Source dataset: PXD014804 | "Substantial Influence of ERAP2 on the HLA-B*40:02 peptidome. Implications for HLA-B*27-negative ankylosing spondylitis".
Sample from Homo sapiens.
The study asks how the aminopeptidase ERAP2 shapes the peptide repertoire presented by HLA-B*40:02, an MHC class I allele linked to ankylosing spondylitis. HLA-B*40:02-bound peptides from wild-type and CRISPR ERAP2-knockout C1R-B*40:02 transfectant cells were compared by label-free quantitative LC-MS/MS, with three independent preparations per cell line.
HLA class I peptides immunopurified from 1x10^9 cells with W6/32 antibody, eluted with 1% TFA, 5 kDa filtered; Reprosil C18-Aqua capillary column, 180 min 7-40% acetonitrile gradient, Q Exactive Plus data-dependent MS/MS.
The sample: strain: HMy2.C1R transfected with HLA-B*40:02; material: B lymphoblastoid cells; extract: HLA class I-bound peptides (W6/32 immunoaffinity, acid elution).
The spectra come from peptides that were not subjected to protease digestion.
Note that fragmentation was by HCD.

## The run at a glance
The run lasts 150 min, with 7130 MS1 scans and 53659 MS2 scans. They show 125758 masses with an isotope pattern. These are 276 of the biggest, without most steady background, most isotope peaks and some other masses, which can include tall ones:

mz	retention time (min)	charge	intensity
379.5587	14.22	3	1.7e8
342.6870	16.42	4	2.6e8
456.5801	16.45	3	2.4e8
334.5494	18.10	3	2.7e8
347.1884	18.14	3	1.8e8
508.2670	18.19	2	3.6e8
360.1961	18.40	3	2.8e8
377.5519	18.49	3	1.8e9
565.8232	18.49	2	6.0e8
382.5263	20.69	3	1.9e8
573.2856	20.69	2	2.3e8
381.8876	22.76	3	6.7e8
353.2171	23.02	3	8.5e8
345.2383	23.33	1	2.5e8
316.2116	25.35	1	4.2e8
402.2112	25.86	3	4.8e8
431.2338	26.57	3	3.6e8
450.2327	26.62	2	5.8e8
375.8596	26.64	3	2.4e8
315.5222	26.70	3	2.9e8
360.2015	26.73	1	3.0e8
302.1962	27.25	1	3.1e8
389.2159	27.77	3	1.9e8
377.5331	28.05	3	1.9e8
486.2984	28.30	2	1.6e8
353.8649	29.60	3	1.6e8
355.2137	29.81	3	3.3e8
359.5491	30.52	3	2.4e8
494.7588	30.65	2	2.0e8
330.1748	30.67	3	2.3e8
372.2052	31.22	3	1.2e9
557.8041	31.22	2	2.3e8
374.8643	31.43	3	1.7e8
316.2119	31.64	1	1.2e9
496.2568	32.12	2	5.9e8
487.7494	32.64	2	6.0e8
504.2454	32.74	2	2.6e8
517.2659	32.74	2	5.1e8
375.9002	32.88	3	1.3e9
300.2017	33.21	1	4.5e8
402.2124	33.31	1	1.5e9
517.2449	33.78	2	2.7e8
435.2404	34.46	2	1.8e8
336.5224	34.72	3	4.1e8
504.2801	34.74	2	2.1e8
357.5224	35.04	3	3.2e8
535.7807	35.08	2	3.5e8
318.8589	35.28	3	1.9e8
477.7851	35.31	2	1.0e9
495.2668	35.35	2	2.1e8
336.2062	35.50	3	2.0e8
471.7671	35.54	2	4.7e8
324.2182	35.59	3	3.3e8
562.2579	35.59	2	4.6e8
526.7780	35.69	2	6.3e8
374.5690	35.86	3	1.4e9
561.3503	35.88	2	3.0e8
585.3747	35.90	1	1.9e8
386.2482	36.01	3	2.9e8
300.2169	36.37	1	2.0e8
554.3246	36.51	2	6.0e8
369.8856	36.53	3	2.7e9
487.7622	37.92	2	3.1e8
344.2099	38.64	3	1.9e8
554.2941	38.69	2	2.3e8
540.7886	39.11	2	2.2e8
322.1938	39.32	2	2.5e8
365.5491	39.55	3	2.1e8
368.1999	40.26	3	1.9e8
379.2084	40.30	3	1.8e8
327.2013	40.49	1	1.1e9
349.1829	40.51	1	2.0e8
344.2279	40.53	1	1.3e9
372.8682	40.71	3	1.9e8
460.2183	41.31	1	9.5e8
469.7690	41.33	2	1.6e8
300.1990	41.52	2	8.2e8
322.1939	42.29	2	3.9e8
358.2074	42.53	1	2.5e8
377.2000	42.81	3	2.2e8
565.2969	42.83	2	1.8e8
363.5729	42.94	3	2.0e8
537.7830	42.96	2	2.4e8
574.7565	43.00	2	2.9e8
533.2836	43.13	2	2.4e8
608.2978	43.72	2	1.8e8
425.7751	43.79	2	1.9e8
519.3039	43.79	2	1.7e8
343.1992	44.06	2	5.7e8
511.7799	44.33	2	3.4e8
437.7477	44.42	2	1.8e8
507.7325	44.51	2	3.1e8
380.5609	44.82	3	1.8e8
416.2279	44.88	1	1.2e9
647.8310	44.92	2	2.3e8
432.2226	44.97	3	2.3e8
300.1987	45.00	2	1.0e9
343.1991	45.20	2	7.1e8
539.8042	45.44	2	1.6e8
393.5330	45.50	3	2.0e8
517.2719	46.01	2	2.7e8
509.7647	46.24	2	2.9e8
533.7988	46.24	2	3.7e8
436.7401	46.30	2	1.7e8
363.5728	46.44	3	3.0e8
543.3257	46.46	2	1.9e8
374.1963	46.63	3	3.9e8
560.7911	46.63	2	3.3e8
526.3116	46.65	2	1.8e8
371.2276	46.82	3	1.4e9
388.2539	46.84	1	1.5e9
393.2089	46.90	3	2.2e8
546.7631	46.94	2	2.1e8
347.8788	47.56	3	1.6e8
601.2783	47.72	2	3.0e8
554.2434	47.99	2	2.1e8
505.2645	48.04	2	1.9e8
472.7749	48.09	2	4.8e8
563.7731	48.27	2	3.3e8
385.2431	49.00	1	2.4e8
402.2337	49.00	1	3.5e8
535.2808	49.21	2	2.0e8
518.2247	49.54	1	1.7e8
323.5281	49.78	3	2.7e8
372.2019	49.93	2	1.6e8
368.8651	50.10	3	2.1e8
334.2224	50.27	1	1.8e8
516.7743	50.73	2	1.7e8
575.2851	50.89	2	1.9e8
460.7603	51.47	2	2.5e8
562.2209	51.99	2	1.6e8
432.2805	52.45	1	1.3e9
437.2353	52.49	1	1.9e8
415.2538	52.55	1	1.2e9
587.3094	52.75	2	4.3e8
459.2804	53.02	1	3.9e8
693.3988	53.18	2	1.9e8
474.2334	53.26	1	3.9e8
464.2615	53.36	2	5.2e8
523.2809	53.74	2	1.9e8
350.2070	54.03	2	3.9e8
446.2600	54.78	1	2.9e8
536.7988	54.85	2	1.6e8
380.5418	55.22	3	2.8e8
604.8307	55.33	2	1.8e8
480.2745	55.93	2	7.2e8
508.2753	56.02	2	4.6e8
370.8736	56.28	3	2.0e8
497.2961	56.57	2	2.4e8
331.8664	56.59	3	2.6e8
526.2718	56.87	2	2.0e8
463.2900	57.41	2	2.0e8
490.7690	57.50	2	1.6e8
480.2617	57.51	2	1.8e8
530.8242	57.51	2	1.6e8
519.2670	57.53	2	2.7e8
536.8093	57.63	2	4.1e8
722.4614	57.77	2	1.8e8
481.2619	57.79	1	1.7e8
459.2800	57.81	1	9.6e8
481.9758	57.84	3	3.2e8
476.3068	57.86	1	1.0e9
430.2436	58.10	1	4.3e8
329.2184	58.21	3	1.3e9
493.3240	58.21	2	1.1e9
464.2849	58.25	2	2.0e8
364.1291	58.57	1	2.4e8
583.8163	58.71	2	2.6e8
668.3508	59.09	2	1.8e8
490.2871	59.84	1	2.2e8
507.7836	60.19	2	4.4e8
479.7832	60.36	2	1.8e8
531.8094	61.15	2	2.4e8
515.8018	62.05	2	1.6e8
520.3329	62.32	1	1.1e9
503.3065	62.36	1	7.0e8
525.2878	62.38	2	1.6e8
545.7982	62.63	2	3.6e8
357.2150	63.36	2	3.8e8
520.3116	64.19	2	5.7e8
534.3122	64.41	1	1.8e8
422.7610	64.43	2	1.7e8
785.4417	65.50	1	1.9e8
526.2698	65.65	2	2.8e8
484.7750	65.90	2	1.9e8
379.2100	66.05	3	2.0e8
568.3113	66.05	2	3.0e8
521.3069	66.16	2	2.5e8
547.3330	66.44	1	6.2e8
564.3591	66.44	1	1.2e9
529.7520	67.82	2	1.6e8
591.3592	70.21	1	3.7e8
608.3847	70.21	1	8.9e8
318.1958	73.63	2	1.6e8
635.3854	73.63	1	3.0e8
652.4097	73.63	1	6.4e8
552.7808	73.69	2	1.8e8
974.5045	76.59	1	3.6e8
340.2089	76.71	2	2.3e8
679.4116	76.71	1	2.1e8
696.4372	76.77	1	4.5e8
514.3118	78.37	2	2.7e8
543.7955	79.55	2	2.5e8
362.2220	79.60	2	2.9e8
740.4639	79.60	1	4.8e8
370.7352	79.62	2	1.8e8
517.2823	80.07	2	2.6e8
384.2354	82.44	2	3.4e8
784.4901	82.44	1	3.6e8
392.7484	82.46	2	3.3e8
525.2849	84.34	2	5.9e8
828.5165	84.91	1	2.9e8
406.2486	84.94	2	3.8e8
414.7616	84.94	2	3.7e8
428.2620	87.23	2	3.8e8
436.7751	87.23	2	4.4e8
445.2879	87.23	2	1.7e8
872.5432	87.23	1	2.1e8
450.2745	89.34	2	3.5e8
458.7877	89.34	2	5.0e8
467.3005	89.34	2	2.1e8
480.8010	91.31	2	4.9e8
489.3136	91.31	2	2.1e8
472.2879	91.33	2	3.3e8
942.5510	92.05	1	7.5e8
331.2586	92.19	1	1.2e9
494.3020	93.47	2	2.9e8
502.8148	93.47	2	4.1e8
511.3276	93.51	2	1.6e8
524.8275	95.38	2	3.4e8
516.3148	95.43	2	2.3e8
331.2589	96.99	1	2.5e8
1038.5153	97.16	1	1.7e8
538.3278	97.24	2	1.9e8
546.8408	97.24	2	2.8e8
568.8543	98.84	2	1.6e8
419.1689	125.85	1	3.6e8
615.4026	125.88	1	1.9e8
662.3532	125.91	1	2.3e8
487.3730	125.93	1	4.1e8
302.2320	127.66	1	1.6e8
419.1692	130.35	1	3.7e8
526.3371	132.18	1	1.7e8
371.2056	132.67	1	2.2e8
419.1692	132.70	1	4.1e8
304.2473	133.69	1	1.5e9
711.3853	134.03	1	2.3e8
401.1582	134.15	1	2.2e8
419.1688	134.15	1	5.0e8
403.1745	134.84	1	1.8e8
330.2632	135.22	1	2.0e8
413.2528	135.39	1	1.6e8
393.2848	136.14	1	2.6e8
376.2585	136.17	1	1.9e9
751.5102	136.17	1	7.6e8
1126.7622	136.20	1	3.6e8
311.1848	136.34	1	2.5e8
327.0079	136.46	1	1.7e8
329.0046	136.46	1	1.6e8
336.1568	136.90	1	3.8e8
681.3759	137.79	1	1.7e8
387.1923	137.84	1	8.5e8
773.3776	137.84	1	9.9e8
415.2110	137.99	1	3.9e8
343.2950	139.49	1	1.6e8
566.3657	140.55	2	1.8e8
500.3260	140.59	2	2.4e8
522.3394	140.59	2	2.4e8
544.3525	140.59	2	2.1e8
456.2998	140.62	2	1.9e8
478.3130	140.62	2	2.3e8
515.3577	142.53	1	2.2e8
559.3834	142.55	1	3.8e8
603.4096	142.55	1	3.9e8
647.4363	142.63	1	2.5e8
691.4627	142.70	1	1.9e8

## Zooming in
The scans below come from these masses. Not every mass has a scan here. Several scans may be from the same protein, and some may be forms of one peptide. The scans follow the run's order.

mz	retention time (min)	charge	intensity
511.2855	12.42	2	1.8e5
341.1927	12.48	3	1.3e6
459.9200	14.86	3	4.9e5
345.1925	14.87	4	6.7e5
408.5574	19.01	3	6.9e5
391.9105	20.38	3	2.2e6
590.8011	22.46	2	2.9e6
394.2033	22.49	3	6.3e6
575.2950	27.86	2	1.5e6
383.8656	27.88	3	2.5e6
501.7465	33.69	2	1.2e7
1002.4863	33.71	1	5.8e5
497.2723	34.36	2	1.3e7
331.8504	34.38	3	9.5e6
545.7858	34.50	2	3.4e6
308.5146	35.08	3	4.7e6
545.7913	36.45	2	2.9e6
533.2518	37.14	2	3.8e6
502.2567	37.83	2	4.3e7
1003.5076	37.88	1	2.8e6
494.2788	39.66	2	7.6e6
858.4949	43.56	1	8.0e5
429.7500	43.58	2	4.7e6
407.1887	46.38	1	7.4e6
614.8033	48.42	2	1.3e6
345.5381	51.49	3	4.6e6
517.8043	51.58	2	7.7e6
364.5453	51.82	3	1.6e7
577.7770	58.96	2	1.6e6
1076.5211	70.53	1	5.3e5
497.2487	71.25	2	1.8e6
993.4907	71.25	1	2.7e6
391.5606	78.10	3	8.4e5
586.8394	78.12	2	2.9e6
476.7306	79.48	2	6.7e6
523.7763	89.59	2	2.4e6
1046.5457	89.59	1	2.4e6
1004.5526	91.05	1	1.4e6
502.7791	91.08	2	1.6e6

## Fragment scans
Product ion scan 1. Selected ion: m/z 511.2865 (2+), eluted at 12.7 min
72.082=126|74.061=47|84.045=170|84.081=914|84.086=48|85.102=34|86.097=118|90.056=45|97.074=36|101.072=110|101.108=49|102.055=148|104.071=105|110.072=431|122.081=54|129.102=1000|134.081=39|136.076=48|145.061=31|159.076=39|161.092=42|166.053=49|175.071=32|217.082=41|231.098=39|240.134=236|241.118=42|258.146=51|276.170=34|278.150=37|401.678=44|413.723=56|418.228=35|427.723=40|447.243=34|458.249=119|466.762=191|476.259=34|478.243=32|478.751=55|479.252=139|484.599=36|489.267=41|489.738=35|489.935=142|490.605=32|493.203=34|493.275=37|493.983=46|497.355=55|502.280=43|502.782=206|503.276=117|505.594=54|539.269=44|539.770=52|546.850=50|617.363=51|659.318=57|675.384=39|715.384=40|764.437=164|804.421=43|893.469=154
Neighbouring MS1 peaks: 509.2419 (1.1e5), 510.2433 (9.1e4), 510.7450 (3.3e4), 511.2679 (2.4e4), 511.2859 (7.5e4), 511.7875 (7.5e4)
Rank 1: KEFKAKEAA (high, 99%)
Protein: V-type proton ATPase subunit G 1 (ATP6V1G1, O75348)
Fragment assignments: immonium E-H2O = 84.045; immonium K-NH3 = 84.081; y1 = 90.056; a1 = 101.108; immonium E = 102.055; y2 = 161.092; b2-H2O = 240.134; b2-NH3 = 241.118; b2 = 258.146; y4 = 418.228; y8²⁺ = 447.243; b8-NH3²⁺ = 458.249; b8²⁺ = 466.762; y5 = 489.267; p-H2O²⁺ = 502.280; p-NH3²⁺ = 502.782; y6 = 617.363; y7 = 764.437; y8 = 893.469

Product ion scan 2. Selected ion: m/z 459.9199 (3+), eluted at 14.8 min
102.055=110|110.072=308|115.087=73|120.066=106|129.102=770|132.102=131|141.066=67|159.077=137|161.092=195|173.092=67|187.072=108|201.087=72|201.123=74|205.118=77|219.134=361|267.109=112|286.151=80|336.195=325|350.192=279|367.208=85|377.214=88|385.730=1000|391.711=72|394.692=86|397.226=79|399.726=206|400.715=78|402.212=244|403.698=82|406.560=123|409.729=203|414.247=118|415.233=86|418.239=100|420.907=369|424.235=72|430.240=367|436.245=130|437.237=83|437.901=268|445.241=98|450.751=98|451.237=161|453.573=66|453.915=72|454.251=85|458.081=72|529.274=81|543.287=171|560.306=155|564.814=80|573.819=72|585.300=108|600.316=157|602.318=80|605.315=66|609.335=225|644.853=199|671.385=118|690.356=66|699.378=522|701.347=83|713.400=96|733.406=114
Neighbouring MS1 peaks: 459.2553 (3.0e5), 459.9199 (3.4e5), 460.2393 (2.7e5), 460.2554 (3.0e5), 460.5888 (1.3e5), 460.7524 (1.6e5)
Rank 1: REKEFKAKEAAA (high, 99%)
Protein: V-type proton ATPase subunit G 1 (ATP6V1G1, O75348)
Fragment assignments: immonium E = 102.055; y2 = 161.092; b2 = 286.151; b6²⁺ = 409.729; b3 = 414.247; y8²⁺ = 418.239; b7-H2O²⁺ = 436.245; p-H2O³⁺ = 453.915; p-H2O³⁺ 13C = 454.251; b4 = 543.287; y6 = 560.306; b9-H2O²⁺ = 564.814; b9²⁺ = 573.819; y11-H2O²⁺ = 602.318; b10²⁺ = 609.335; b11²⁺ = 644.853; b5 = 690.356

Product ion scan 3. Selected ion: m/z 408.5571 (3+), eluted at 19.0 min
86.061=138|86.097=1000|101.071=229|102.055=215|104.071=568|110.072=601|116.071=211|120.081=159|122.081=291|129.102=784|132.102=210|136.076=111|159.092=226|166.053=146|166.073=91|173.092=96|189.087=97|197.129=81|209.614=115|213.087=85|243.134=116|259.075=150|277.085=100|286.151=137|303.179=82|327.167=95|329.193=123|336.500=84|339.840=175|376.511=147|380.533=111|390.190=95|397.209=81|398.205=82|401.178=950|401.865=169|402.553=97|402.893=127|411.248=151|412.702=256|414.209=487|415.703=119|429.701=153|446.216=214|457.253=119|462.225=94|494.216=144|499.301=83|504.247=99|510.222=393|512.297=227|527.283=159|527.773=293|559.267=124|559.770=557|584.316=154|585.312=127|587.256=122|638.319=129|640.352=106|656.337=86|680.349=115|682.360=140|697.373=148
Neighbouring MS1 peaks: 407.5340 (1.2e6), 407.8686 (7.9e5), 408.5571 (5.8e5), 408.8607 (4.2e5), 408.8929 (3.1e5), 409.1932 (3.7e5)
Rank 1: REQIGQTHRV (high, 99%)
Protein: Mediator of RNA polymerase II transcription subunit 25 (MED25, Q71SY5)
Fragment assignments: immonium L/I = 86.097; immonium Q = 101.071; immonium E = 102.055; immonium H = 110.072; b2 = 286.151; b7-H2O²⁺ = 398.205; p-H2O³⁺ = 402.553; y3 = 411.248; b3 = 414.209; y4 = 512.297; b5 = 584.316; y5 = 640.352; y6-NH3 = 680.349; y6 = 697.373

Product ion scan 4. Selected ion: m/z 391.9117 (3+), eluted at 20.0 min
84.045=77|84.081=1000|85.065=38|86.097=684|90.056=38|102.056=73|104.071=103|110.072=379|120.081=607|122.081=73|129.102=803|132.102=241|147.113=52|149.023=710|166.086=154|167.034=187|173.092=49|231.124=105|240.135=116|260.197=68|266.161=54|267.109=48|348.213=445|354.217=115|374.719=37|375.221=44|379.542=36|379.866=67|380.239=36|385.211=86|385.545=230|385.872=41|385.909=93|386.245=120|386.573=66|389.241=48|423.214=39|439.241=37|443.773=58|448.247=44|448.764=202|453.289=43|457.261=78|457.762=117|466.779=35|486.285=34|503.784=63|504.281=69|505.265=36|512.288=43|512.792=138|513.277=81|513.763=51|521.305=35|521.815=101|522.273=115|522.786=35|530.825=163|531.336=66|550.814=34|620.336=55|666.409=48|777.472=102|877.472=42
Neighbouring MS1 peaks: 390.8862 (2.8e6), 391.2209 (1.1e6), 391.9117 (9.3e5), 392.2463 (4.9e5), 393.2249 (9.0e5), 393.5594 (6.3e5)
Rank 1: HERLLKHKL (high, 99%)
Protein: Guanylate-binding protein 4 (GBP4, Q96PP9)
Fragment assignments: immonium E-H2O = 84.045; immonium K-NH3 = 84.081; immonium L/I = 86.097; immonium E = 102.056; immonium H = 110.072; y1 = 132.102; y2 = 260.197; b2 = 267.109; b6-H2O²⁺ = 380.239; p-H2O³⁺ = 385.909; p-H2O³⁺ 13C = 386.245; b6²⁺ = 389.241; b3 = 423.214; b7-H2O²⁺ = 448.764; b8²⁺ = 521.815; b6 = 777.472

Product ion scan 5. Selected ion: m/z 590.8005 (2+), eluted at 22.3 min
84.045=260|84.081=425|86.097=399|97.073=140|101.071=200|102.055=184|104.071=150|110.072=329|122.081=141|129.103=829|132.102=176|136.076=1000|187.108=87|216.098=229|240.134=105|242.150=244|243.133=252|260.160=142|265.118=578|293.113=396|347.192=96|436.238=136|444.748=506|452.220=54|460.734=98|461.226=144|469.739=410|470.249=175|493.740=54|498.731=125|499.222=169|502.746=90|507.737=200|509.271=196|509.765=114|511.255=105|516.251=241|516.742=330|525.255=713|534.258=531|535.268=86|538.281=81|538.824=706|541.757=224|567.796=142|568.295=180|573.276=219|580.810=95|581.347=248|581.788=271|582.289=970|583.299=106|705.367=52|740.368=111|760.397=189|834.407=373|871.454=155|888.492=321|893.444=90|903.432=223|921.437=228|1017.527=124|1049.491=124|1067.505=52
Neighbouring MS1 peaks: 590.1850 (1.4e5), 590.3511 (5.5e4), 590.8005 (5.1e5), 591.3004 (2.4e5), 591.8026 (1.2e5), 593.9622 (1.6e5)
Rank 1: YEKRQESQL (high, 99%)
Protein: CKLF-like MARVEL transmembrane domain-containing protein 6 (CMTM6, Q9NX76)
Fragment assignments: immonium E-H2O = 84.045; immonium K-NH3 = 84.081; immonium L/I = 86.097; immonium Q = 101.071; immonium E = 102.055; y1 = 132.102; immonium Y = 136.076; int(SQ) = 216.098; y2-H2O = 242.150; y2-NH3 = 243.133; y2 = 260.160; a2 = 265.118; b2 = 293.113; y3 = 347.192; y7-NH3²⁺ = 436.238; y7²⁺ = 444.748; b7-H2O²⁺ = 452.220; b7²⁺ = 461.226; y8²⁺ = 509.271; b8-H2O²⁺ = 516.251; b8-NH3²⁺ = 516.742; b8²⁺ = 525.255; p-H2O²⁺ = 581.788; p-NH3²⁺ = 582.289; b5 = 705.367; y6 = 760.397; b6 = 834.407; y7-NH3 = 871.454; y7 = 888.492; a7 = 893.444; b7-H2O = 903.432; b7 = 921.437; y8 = 1017.527; b8 = 1049.491

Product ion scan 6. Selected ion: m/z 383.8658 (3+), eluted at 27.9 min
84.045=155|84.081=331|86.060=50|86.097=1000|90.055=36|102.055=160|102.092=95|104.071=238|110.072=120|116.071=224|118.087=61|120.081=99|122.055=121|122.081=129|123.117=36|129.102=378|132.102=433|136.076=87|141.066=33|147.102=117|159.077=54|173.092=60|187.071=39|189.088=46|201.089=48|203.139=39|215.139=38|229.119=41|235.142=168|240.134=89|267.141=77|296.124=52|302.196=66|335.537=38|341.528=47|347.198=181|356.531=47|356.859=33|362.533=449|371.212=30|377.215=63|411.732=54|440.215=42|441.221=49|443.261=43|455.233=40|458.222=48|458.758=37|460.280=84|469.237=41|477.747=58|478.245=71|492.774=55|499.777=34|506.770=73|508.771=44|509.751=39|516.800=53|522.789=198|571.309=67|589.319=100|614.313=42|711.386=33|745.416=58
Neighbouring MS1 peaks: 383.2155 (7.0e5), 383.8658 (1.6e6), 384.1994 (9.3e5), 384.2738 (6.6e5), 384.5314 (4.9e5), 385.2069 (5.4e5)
Rank 1: M[Oxidation]EKGVEKEAL (high, 98%)
Protein: OTU domain-containing protein 7B (OTUD7B, Q6GQQ9)
Fragment assignments: immonium E-H2O = 84.045; immonium K-NH3 = 84.081; immonium L/I = 86.097; immonium E = 102.055; y1 = 132.102; y2 = 203.139; p-CH4SO³⁺ = 362.533; y4 = 460.280; y9-H2O²⁺ = 492.774; b9²⁺ = 509.751; y5-H2O = 571.309; y5 = 589.319; y7 = 745.416

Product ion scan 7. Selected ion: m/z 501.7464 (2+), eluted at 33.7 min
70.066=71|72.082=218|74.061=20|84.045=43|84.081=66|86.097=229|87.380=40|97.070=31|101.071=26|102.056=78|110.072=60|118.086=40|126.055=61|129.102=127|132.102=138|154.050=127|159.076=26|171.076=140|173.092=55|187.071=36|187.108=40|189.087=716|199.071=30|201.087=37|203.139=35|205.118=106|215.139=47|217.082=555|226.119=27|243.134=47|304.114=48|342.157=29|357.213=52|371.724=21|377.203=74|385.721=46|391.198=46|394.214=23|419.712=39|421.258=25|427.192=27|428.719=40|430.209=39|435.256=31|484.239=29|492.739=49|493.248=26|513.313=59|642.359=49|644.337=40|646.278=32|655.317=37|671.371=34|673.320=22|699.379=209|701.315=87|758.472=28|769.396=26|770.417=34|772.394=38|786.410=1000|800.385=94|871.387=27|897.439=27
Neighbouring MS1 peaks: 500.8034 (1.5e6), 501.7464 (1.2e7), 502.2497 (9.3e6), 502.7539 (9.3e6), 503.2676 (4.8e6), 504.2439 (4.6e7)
Rank 1: SESGERPQI (high, 99%)
Protein: Histone acetyltransferase KAT5 (KAT5, Q92993)
Fragment assignments: immonium P = 70.066; immonium E-H2O = 84.045; immonium L/I = 86.097; immonium Q = 101.071; immonium E = 102.056; y1 = 132.102; int(GE-CO) = 159.076; int(GE) = 187.071; a2 = 189.087; b2-H2O = 199.071; b2 = 217.082; int(PQ) = 226.119; y2-NH3 = 243.134; b3 = 304.114; y3 = 357.213; b8-H2O²⁺ = 427.192; p-H2O²⁺ = 492.739; y4 = 513.313; y5 = 642.359; b6 = 646.278; y6 = 699.379; y7 = 786.410; b8 = 871.387; y8-H2O = 897.439

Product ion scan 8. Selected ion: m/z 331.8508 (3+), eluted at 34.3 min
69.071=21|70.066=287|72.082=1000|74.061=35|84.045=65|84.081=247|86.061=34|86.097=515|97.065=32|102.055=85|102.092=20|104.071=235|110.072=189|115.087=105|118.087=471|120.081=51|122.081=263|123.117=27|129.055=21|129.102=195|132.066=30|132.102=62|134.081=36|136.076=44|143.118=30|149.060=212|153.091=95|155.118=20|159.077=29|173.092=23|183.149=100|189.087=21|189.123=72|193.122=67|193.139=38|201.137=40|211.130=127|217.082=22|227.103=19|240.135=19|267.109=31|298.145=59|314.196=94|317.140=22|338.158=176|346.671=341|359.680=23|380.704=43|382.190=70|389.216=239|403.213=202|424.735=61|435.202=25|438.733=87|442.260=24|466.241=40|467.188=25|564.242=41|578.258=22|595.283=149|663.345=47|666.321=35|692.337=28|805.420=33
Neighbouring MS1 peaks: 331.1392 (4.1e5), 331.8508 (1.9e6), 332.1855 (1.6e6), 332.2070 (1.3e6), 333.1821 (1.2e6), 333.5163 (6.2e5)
Rank 1: KEAHEPLAV (high, 99%)
Protein: Nucleolar protein 58 (NOP58, Q9Y2X3)
Fragment assignments: immonium P = 70.066; immonium V = 72.082; immonium E-H2O = 84.045; immonium K-NH3 = 84.081; immonium L/I = 86.097; immonium E = 102.055; immonium H = 110.072; y1 = 118.087; y2 = 189.123; int(EP) = 227.103; b2-H2O = 240.135; int(HE) = 267.109; b5²⁺ = 298.145; b6-NH3²⁺ = 338.158; b6²⁺ = 346.671; b7²⁺ = 403.213; int(AHEP) = 435.202; b8²⁺ = 438.733; b4 = 466.241; int(EAHE) = 467.188; b5-NH3 = 578.258; b5 = 595.283; b6 = 692.337; b7 = 805.420

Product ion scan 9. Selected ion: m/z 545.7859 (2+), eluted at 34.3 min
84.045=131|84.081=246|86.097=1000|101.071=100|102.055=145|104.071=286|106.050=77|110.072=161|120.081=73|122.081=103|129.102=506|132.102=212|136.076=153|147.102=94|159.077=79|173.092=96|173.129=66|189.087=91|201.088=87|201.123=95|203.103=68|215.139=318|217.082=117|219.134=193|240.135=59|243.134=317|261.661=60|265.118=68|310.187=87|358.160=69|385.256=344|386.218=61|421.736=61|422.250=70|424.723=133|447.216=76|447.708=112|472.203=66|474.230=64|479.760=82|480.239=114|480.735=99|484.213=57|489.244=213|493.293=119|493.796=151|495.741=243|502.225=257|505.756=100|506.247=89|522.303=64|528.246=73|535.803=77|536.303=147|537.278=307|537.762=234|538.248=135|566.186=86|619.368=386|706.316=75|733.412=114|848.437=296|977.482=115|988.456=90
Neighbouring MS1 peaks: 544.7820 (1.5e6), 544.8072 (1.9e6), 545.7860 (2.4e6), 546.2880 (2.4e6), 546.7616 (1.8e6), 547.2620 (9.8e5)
Rank 1: IEDNPHPRL (high, 99%)
Protein: WD repeat-containing protein 35 (WDR35, Q9P2L0)
Fragment assignments: immonium E-H2O = 84.045; immonium L/I = 86.097; immonium E = 102.055; immonium H = 110.072; y1 = 132.102; a2 = 215.139; b2 = 243.134; y4²⁺ = 261.661; y5²⁺ = 310.187; b3 = 358.160; y3 = 385.256; y7²⁺ = 424.723; b4 = 472.203; b8²⁺ = 480.239; y8-NH3²⁺ = 480.735; y8²⁺ = 489.244; p-NH3²⁺ = 537.278; y5 = 619.368; b6 = 706.316; y6 = 733.412; y7 = 848.437; y8 = 977.482

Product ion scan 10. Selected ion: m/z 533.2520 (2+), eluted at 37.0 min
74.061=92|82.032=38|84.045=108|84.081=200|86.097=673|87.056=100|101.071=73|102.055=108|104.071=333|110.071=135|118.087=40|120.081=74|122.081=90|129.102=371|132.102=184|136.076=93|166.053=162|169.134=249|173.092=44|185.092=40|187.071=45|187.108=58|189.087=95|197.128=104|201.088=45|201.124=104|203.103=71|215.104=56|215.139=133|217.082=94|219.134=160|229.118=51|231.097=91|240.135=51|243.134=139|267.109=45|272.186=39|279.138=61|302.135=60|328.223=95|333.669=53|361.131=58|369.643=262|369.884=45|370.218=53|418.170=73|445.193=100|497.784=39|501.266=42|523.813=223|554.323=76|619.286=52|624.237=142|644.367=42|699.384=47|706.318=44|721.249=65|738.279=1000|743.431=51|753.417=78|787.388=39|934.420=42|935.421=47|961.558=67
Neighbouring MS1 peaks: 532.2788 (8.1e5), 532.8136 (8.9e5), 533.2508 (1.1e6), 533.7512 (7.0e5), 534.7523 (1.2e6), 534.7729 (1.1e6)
Rank 1: HENDQNPVL (high, 99%)
Protein: WD repeat-containing protein 35 (WDR35, Q9P2L0)
Fragment assignments: immonium E-H2O = 84.045; immonium L/I = 86.097; immonium N = 87.056; immonium Q = 101.071; immonium E = 102.055; immonium H = 110.071; y1 = 132.102; b2 = 267.109; y3 = 328.223; b6-NH3²⁺ = 361.131; b6²⁺ = 369.643; b7²⁺ = 418.170; b5 = 624.237; b6-NH3 = 721.249; b6 = 738.279

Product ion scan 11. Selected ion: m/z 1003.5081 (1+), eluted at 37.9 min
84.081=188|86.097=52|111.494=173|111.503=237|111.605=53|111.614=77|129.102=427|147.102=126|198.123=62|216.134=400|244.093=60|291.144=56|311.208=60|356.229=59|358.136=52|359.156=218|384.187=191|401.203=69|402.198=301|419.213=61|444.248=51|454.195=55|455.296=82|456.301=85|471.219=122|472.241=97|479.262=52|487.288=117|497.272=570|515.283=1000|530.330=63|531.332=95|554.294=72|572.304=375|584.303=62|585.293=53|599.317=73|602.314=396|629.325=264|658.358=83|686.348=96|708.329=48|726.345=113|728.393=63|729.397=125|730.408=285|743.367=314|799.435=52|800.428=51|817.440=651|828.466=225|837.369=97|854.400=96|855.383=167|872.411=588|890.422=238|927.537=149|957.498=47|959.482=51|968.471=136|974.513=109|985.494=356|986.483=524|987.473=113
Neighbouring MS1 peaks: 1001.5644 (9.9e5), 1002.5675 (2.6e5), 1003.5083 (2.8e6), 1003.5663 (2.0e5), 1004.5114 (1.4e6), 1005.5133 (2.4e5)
Rank 1: GESKLGGNEI (high, 99%)
Protein: Dolichol-phosphate mannosyltransferase subunit 1 (DPM1, O60762)
Fragment assignments: immonium K-NH3 = 84.081; immonium L/I = 86.097; int(SK-H2O) = 198.123; int(SK) = 216.134; int(NE) = 244.093; int(KLGG) = 356.229; int(GGNE) = 358.136; b4 = 402.198; y5-H2O = 471.219; a5 = 487.288; b5-H2O = 497.272; b5 = 515.283; b6-H2O = 554.294; b6 = 572.304; y6-H2O = 584.303; y6-NH3 = 585.293; y6 = 602.314; b7 = 629.325; b8-NH3 = 726.345; y7 = 730.408; b8 = 743.367; y8-H2O = 799.435; y8 = 817.440; b9-H2O = 854.400; b9-NH3 = 855.383; b9 = 872.411; p-H2O = 985.494; p-NH3 = 986.483

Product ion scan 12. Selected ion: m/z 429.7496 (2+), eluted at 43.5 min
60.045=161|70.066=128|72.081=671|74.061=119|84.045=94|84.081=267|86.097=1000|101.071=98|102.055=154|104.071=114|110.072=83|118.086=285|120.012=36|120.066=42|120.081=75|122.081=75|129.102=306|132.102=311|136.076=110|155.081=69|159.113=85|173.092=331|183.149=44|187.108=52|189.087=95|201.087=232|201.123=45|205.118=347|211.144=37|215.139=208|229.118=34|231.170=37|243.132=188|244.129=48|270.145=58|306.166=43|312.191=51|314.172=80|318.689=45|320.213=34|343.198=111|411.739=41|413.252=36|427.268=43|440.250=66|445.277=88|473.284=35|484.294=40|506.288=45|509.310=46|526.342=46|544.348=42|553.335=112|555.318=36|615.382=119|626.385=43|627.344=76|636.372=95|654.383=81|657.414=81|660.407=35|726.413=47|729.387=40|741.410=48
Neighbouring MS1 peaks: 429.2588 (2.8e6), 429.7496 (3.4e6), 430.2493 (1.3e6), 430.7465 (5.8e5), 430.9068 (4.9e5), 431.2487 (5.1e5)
Rank 1: KDVPITSV (high, 99%)
Protein: Transmembrane protein 131 (TMEM131, Q92545)
Fragment assignments: immonium S = 60.045; immonium P = 70.066; immonium V = 72.081; immonium T = 74.061; immonium K-NH3 = 84.081; immonium L/I = 86.097; y1 = 118.086; int(PI-CO) = 183.149; y2-H2O = 187.108; int(TS) = 189.087; y2 = 205.118; int(PI) = 211.144; int(IT) = 215.139; b2 = 244.129; y3 = 306.166; int(PIT) = 312.191; b6-H2O²⁺ = 318.689; b3 = 343.198; b4 = 440.250; b5 = 553.335; a6 = 626.385; b6-H2O = 636.372; b6 = 654.383; b7 = 741.410

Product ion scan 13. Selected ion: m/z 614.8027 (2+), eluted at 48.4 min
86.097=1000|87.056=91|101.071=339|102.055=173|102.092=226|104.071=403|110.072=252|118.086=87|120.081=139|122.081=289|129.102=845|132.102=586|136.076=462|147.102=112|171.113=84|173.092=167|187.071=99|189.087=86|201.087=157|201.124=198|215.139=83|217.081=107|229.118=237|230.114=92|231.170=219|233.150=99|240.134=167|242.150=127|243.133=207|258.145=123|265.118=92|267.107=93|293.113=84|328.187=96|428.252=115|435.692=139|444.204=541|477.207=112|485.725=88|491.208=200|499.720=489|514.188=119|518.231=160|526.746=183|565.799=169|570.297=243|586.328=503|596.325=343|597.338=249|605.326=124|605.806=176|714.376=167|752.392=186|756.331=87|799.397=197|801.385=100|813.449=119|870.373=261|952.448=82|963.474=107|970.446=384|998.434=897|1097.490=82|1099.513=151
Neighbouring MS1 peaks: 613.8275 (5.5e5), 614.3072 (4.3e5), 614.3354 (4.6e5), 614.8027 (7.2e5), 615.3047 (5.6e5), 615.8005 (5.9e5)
Rank 1: YERYSGNQVL (high, 99%)
Protein: Rap guanine nucleotide exchange factor 6 (RAPGEF6, Q8TEU7)
Fragment assignments: immonium L/I = 86.097; immonium N = 87.056; immonium Q = 101.071; immonium E = 102.055; y1 = 132.102; immonium Y = 136.076; y2 = 231.170; a2 = 265.118; b2 = 293.113; b7²⁺ = 435.692; b8-NH3²⁺ = 491.208; b8²⁺ = 499.720; b6 = 756.331; b7 = 870.373; b8 = 998.434

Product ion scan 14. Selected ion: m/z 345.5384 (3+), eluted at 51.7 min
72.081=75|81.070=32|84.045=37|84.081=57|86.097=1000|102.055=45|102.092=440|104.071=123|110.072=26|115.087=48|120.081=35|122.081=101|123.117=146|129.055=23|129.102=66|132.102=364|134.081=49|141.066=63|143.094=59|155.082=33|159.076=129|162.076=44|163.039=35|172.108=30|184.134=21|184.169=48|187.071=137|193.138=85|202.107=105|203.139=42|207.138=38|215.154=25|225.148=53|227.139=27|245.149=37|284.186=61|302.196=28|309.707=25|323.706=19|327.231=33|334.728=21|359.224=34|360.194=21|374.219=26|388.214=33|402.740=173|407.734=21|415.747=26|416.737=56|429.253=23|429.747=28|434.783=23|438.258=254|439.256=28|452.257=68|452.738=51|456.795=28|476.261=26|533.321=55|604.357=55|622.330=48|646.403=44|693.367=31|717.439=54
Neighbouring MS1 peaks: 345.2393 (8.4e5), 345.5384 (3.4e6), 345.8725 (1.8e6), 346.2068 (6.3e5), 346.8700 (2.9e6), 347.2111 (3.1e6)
Rank 1: GELKHGPLAL (high, 99%)
Protein: Glutamine--fructose-6-phosphate aminotransferase [isomerizing] 1 (GFPT1, Q06210) (or a close relative)
Fragment assignments: immonium E-H2O = 84.045; immonium K-NH3 = 84.081; immonium L/I = 86.097; immonium E = 102.055; immonium H = 110.072; y1 = 132.102; a2 = 159.076; b2 = 187.071; y2 = 203.139; b7²⁺ = 360.194; b8-H2O²⁺ = 407.734; b8²⁺ = 416.737; b9²⁺ = 452.257; b6 = 622.330

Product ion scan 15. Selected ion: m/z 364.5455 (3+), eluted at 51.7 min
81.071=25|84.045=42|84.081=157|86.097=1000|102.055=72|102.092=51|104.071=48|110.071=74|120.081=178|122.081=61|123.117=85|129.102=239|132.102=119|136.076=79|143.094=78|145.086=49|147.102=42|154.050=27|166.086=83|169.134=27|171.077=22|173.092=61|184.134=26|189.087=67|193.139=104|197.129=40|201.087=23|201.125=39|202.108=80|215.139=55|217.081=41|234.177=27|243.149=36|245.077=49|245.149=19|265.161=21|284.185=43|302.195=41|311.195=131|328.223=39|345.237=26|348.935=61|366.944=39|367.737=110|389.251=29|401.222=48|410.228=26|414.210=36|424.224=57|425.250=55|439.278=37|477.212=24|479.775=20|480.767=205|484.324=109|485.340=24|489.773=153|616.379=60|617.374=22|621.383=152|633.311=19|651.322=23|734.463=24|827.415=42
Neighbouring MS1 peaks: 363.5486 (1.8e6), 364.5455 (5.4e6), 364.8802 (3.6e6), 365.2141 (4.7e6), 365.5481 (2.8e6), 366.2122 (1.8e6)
Rank 1: LEDIHRPVL (high, 99%)
Protein: Zinc finger protein 202 (ZNF202, O95125)
Fragment assignments: immonium E-H2O = 84.045; immonium L/I = 86.097; immonium E = 102.055; immonium H = 110.071; y1 = 132.102; int(PV-CO) = 169.134; int(PV) = 197.129; a2 = 215.139; int(ED-CO) = 217.081; int(ED) = 245.077; y5²⁺ = 311.195; y3 = 328.223; y6²⁺ = 367.737; y7²⁺ = 425.250; b8²⁺ = 480.767; y4 = 484.324; y8²⁺ = 489.773; y5 = 621.383; y6 = 734.463

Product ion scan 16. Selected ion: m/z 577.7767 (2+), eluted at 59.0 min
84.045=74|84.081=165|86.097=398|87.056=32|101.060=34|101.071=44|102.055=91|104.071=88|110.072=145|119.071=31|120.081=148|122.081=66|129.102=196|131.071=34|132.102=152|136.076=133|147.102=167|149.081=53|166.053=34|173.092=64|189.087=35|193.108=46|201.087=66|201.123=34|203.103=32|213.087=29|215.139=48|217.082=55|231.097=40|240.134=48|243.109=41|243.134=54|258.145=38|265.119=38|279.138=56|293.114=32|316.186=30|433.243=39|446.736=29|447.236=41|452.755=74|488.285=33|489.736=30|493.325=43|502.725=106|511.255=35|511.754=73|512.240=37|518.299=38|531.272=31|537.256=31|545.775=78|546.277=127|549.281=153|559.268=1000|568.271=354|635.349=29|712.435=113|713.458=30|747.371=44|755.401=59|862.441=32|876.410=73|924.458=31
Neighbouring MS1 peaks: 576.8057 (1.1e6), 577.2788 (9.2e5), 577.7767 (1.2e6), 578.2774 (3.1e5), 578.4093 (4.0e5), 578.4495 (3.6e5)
Rank 1: KEFIDNEM[Oxidation]I (fairly high, 85%); or KEFIDNEM[Oxidation]L (very low, 15%)
These differ only by I and L, which have the same mass.
Protein: Protein phosphatase Slingshot homolog 2 (SSH2, Q76I76) (or a close relative)
Fragment assignments (best match): immonium E-H2O = 84.045; immonium K-NH3 = 84.081; immonium L/I = 86.097; immonium N = 87.056; immonium E = 102.055; immonium F = 120.081; y1 = 132.102; y2-CH4SO = 215.139; b2-H2O = 240.134; b2 = 258.145; y2 = 279.138; b4 = 518.299; p-CH4SO²⁺ = 545.775; b6 = 747.371; b7 = 876.410

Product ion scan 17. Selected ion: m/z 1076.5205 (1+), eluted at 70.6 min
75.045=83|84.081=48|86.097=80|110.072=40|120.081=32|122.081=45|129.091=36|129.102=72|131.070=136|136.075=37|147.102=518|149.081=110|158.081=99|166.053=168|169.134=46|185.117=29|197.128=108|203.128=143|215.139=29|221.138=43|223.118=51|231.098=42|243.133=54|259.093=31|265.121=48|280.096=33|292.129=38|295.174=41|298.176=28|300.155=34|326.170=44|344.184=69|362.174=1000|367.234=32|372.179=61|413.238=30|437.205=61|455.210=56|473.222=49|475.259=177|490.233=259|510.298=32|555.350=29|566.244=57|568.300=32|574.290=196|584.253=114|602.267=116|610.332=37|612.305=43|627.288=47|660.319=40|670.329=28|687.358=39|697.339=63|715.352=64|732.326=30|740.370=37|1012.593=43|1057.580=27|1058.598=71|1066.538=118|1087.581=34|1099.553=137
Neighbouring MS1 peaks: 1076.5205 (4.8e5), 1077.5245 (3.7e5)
Rank 1: EELTELPVM[Oxidation] (high, 99%)
Protein: Glutamine--fructose-6-phosphate aminotransferase [isomerizing] 1 (GFPT1, Q06210) (or a close relative)
Fragment assignments: immonium L/I = 86.097; y1 = 166.053; a2 = 231.098; b2 = 259.093; y2 = 265.121; y3-CH4SO = 298.176; a3 = 344.184; y3 = 362.174; b3 = 372.179; b4-H2O = 455.210; b4 = 473.222; y4 = 475.259; b5-H2O = 584.253; b5 = 602.267; a6 = 687.358; b6-H2O = 697.339; b6 = 715.352

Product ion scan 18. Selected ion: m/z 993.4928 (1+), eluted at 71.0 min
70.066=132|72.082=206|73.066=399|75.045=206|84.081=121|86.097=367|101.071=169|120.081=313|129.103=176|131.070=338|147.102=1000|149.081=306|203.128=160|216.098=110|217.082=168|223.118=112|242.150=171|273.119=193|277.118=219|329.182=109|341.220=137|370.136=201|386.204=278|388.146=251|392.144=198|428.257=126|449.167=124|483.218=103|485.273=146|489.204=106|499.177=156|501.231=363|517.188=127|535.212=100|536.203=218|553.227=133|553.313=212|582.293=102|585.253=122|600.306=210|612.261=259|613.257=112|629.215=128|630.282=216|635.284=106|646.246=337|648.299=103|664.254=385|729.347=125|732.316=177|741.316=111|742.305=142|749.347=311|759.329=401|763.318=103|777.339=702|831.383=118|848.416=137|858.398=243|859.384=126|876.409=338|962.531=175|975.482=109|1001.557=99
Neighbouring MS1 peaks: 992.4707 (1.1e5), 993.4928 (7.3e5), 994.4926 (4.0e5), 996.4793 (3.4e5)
Rank 1: FEDGSQLVV (high, 99%)
Protein: Lysine-specific demethylase 4A (KDM4A, O75164)
Fragment assignments: immonium V = 72.082; immonium L/I = 86.097; immonium Q = 101.071; immonium F = 120.081; int(GSQ) = 273.119; b2 = 277.118; int(SQL) = 329.182; int(QLV) = 341.220; int(GSQL) = 386.204; int(DGSQ) = 388.146; b3 = 392.144; b4 = 449.167; b5 = 536.203; b6-H2O = 646.246; b6 = 664.254; a7 = 749.347; b7-H2O = 759.329; b7 = 777.339; a8 = 848.416; b8-H2O = 858.398; b8-NH3 = 859.384; b8 = 876.409; p-H2O = 975.482

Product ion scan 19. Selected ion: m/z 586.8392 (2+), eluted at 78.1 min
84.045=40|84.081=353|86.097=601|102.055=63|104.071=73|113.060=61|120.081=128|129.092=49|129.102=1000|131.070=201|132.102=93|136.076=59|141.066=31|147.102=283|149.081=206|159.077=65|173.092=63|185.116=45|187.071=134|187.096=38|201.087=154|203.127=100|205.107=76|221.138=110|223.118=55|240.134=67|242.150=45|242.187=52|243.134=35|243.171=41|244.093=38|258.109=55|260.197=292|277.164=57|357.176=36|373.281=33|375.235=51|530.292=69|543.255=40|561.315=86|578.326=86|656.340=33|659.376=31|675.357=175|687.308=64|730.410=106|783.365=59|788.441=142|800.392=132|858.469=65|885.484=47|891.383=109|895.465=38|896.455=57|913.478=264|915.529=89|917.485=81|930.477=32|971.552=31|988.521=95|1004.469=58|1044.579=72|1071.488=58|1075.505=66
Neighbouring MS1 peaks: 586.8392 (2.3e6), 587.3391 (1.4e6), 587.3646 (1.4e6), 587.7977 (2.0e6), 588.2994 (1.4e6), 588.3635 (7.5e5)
Rank 1: KEWNELIKL (high, 99%)
Protein: OTU domain-containing protein 7B (OTUD7B, Q6GQQ9)
Fragment assignments: immonium E-H2O = 84.045; immonium K-NH3 = 84.081; immonium L/I = 86.097; immonium E = 102.055; y1 = 132.102; b2-H2O = 240.134; y2-H2O = 242.187; y2-NH3 = 243.171; y2 = 260.197; int(NEL) = 357.176; y3 = 373.281; int(WNEL) = 543.255; p-NH3²⁺ = 578.326; b5 = 687.308; b6-NH3 = 783.365; b6 = 800.392; a7 = 885.484; b7-H2O = 895.465; b7-NH3 = 896.455; b7 = 913.478; y7 = 915.529; y8 = 1044.579
Probable co-eluting peptide: GEAELNWSRL, 2+, precursor 587.80. Ions: b2 = 187.071; b3 = 258.109; y3 = 375.235; y4 = 561.315; y5 = 675.357; y6 = 788.441; y7 = 917.485; y8 = 988.521

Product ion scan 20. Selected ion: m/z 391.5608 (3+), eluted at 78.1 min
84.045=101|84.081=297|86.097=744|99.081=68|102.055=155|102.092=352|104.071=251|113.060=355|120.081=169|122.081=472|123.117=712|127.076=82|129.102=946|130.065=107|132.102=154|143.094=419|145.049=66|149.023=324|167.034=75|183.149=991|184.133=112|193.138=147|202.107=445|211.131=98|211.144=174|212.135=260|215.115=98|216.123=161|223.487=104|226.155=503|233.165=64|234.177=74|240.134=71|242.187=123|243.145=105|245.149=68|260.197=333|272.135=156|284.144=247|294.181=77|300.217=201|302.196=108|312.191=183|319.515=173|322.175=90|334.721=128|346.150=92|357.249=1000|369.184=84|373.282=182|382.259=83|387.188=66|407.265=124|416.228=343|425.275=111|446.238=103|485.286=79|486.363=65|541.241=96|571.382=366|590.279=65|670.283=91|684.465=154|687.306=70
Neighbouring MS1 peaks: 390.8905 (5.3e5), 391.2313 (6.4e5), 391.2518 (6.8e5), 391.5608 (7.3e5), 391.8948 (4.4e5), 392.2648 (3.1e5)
Same neutral mass as scan 19, in a different charge state and at about the same time. Recurring here: scan 19's b5, y1, y2 and y3.
Rank 1: KEWNELIKL (high, 99%)
Protein: OTU domain-containing protein 7B (OTUD7B, Q6GQQ9)
Fragment assignments: immonium E-H2O = 84.045; immonium K-NH3 = 84.081; immonium L/I = 86.097; immonium E = 102.055; y1 = 132.102; b2-H2O = 240.134; y2-H2O = 242.187; y2 = 260.197; y3 = 373.282; a3 = 416.228; y4 = 486.363; b4-NH3 = 541.241; b5-NH3 = 670.283; b5 = 687.306

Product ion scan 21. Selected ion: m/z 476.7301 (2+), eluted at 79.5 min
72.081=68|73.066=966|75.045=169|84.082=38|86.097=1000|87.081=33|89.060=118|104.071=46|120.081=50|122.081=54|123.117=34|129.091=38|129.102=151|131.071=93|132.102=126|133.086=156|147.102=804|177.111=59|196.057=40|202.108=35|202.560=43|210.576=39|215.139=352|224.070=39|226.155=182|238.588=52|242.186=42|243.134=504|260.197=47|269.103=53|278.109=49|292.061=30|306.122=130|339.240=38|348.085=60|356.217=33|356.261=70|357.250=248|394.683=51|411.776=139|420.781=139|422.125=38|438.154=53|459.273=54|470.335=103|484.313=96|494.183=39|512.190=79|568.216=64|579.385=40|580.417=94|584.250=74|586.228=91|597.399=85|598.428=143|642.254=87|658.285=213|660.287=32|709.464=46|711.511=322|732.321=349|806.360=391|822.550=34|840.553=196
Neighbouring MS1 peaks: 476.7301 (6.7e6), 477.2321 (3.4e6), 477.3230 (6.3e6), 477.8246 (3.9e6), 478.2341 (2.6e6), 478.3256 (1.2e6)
Rank 1: none found
A peptide near this m/z would explain some peaks: IEIKLPKL, 2+, precursor 477.32. Ions: y1 = 132.102; b2 = 243.134; y2 = 260.197; b3 = 356.217; y3 = 357.250; y4 = 470.335; b4 = 484.313; b5 = 597.399; y5 = 598.428; y6 = 711.511; b7 = 822.550; y7 = 840.553

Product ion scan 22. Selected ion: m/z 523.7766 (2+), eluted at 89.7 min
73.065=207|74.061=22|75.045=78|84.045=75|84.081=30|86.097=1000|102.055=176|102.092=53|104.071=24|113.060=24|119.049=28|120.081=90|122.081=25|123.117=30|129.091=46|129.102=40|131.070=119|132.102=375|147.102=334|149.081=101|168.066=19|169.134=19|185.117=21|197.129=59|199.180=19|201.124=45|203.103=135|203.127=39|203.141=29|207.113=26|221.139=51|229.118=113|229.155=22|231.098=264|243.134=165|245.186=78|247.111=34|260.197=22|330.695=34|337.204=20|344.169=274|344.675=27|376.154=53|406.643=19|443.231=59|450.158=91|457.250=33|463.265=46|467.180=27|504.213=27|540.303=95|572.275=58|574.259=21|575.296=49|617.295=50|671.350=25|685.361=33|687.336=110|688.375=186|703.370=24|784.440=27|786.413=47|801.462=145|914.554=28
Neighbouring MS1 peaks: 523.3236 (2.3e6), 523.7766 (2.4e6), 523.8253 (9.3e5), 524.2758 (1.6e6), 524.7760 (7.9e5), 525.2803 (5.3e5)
Rank 1: TELPVM[Oxidation]VEL (high, 99%)
Protein: Glutamine--fructose-6-phosphate aminotransferase [isomerizing] 1 (GFPT1, Q06210) (or a close relative)
Fragment assignments: a1 = 74.061; immonium E-H2O = 84.045; immonium L/I = 86.097; immonium E = 102.055; y1 = 132.102; int(PV-CO) = 169.134; int(PV) = 197.129; int(VE-CO) = 201.124; a2 = 203.103; int(VE) = 229.118; b2 = 231.098; y2-H2O = 243.134; int(VM[Oxidation]) = 247.111; int(M[Oxidation]VE) = 376.154; int(PVM[Oxidation]V) = 443.231; int(LPVM[Oxidation]) = 457.250; b5 = 540.303; int(PVM[Oxidation]VE) = 572.275; y6-H2O = 685.361; b6 = 687.336; y6 = 703.370; b7 = 786.413

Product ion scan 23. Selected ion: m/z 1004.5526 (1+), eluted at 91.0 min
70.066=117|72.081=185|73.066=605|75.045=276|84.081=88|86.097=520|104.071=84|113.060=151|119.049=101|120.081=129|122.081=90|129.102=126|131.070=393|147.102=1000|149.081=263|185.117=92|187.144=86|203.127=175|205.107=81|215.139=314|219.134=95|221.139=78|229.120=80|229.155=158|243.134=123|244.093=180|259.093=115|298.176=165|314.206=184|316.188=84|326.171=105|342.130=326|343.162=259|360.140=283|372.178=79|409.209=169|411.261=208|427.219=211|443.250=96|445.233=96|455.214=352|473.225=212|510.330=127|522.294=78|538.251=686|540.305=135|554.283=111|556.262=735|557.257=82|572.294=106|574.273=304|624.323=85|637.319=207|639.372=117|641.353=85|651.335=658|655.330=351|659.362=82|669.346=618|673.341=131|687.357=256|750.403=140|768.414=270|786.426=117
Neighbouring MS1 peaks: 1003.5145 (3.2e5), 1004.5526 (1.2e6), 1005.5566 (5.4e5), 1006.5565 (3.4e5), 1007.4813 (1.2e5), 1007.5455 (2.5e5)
Rank 1: EETITLVSI (high, 99%)
Protein: Transmembrane protein 131 (TMEM131, Q92545)
Fragment assignments: immonium V = 72.081; immonium L/I = 86.097; y2 = 219.134; b2 = 259.093; int(TIT-H2O) = 298.176; int(TLV) = 314.206; int(TIT) = 316.188; b3 = 360.140; a4 = 445.233; b4-H2O = 455.214; b4 = 473.225; b5-H2O = 556.262; b5 = 574.273; a6 = 659.362; b6-H2O = 669.346; b6 = 687.357; b7-H2O = 768.414; b7 = 786.426

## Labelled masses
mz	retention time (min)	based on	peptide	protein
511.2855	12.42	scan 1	KEFKAKEAA	ATP6V1G1
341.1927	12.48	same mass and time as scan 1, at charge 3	KEFKAKEAA	ATP6V1G1
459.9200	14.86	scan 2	REKEFKAKEAAA	ATP6V1G1
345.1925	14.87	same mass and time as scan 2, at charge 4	REKEFKAKEAAA	ATP6V1G1
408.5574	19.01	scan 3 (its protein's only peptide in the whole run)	REQIGQTHRV	MED25 (rests on one peptide)
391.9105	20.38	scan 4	HERLLKHKL	GBP4
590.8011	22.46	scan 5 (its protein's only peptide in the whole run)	YEKRQESQL	CMTM6 (rests on one peptide)
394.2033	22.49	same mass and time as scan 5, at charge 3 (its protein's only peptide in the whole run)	YEKRQESQL	CMTM6 (rests on one peptide)
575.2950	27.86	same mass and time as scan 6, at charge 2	M[Oxidation]EKGVEKEAL	OTUD7B
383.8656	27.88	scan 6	M[Oxidation]EKGVEKEAL	OTUD7B
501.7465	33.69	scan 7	SESGERPQI	KAT5
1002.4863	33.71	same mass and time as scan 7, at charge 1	SESGERPQI	KAT5
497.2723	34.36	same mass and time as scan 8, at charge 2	KEAHEPLAV	NOP58
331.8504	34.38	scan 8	KEAHEPLAV	NOP58
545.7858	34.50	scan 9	IEDNPHPRL	WDR35
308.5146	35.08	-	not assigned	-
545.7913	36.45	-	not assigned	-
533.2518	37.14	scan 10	HENDQNPVL	WDR35
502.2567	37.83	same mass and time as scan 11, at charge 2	GESKLGGNEI	DPM1
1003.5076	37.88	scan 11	GESKLGGNEI	DPM1
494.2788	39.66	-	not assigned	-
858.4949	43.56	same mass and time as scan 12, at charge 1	KDVPITSV	TMEM131
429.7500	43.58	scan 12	KDVPITSV	TMEM131
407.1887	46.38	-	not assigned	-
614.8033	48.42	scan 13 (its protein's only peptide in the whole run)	YERYSGNQVL	RAPGEF6 (rests on one peptide)
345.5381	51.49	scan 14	GELKHGPLAL	GFPT1 (or a close relative)
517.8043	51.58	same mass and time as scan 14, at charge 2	GELKHGPLAL	GFPT1 (or a close relative)
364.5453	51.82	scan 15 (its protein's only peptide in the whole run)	LEDIHRPVL	ZNF202 (rests on one peptide)
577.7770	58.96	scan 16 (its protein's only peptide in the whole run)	KEFIDNEM[Oxidation]I	SSH2 (or a close relative) (rests on one peptide)
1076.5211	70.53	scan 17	EELTELPVM[Oxidation]	GFPT1 (or a close relative)
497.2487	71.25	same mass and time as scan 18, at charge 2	FEDGSQLVV	KDM4A
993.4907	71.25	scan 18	FEDGSQLVV	KDM4A
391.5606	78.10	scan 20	KEWNELIKL	OTUD7B
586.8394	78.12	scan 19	KEWNELIKL	OTUD7B
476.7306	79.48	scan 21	not assigned	-
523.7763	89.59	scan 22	TELPVM[Oxidation]VEL	GFPT1 (or a close relative)
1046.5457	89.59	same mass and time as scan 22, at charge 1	TELPVM[Oxidation]VEL	GFPT1 (or a close relative)
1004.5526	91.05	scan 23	EETITLVSI	TMEM131
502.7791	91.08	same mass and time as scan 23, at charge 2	EETITLVSI	TMEM131

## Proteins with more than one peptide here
- Scans 1 and 2: 2 peptides of V-type proton ATPase subunit G 1 (ATP6V1G1, O75348). These scans cover residues 51-62 of its 118 residues.
- Scans 6, 19 and 20: 2 peptides of OTU domain-containing protein 7B (OTUD7B, Q6GQQ9). These scans cover residues 221-230 and 256-264 of its 843 residues.
- Scans 9 and 10: 2 peptides of WD repeat-containing protein 35 (WDR35, Q9P2L0). These scans cover residues 241-249 and 690-698 of its 1181 residues.
- Scans 12 and 23: 2 peptides of Transmembrane protein 131 (TMEM131, Q92545). These scans cover residues 138-146 and 353-360 of its 1883 residues.
- Scans 14, 17 and 22: 3 peptides of Glutamine--fructose-6-phosphate aminotransferase [isomerizing] 1 (GFPT1, Q06210). These scans cover residues 407-418 and 591-600 of its 699 residues. Each could also come from a close relative.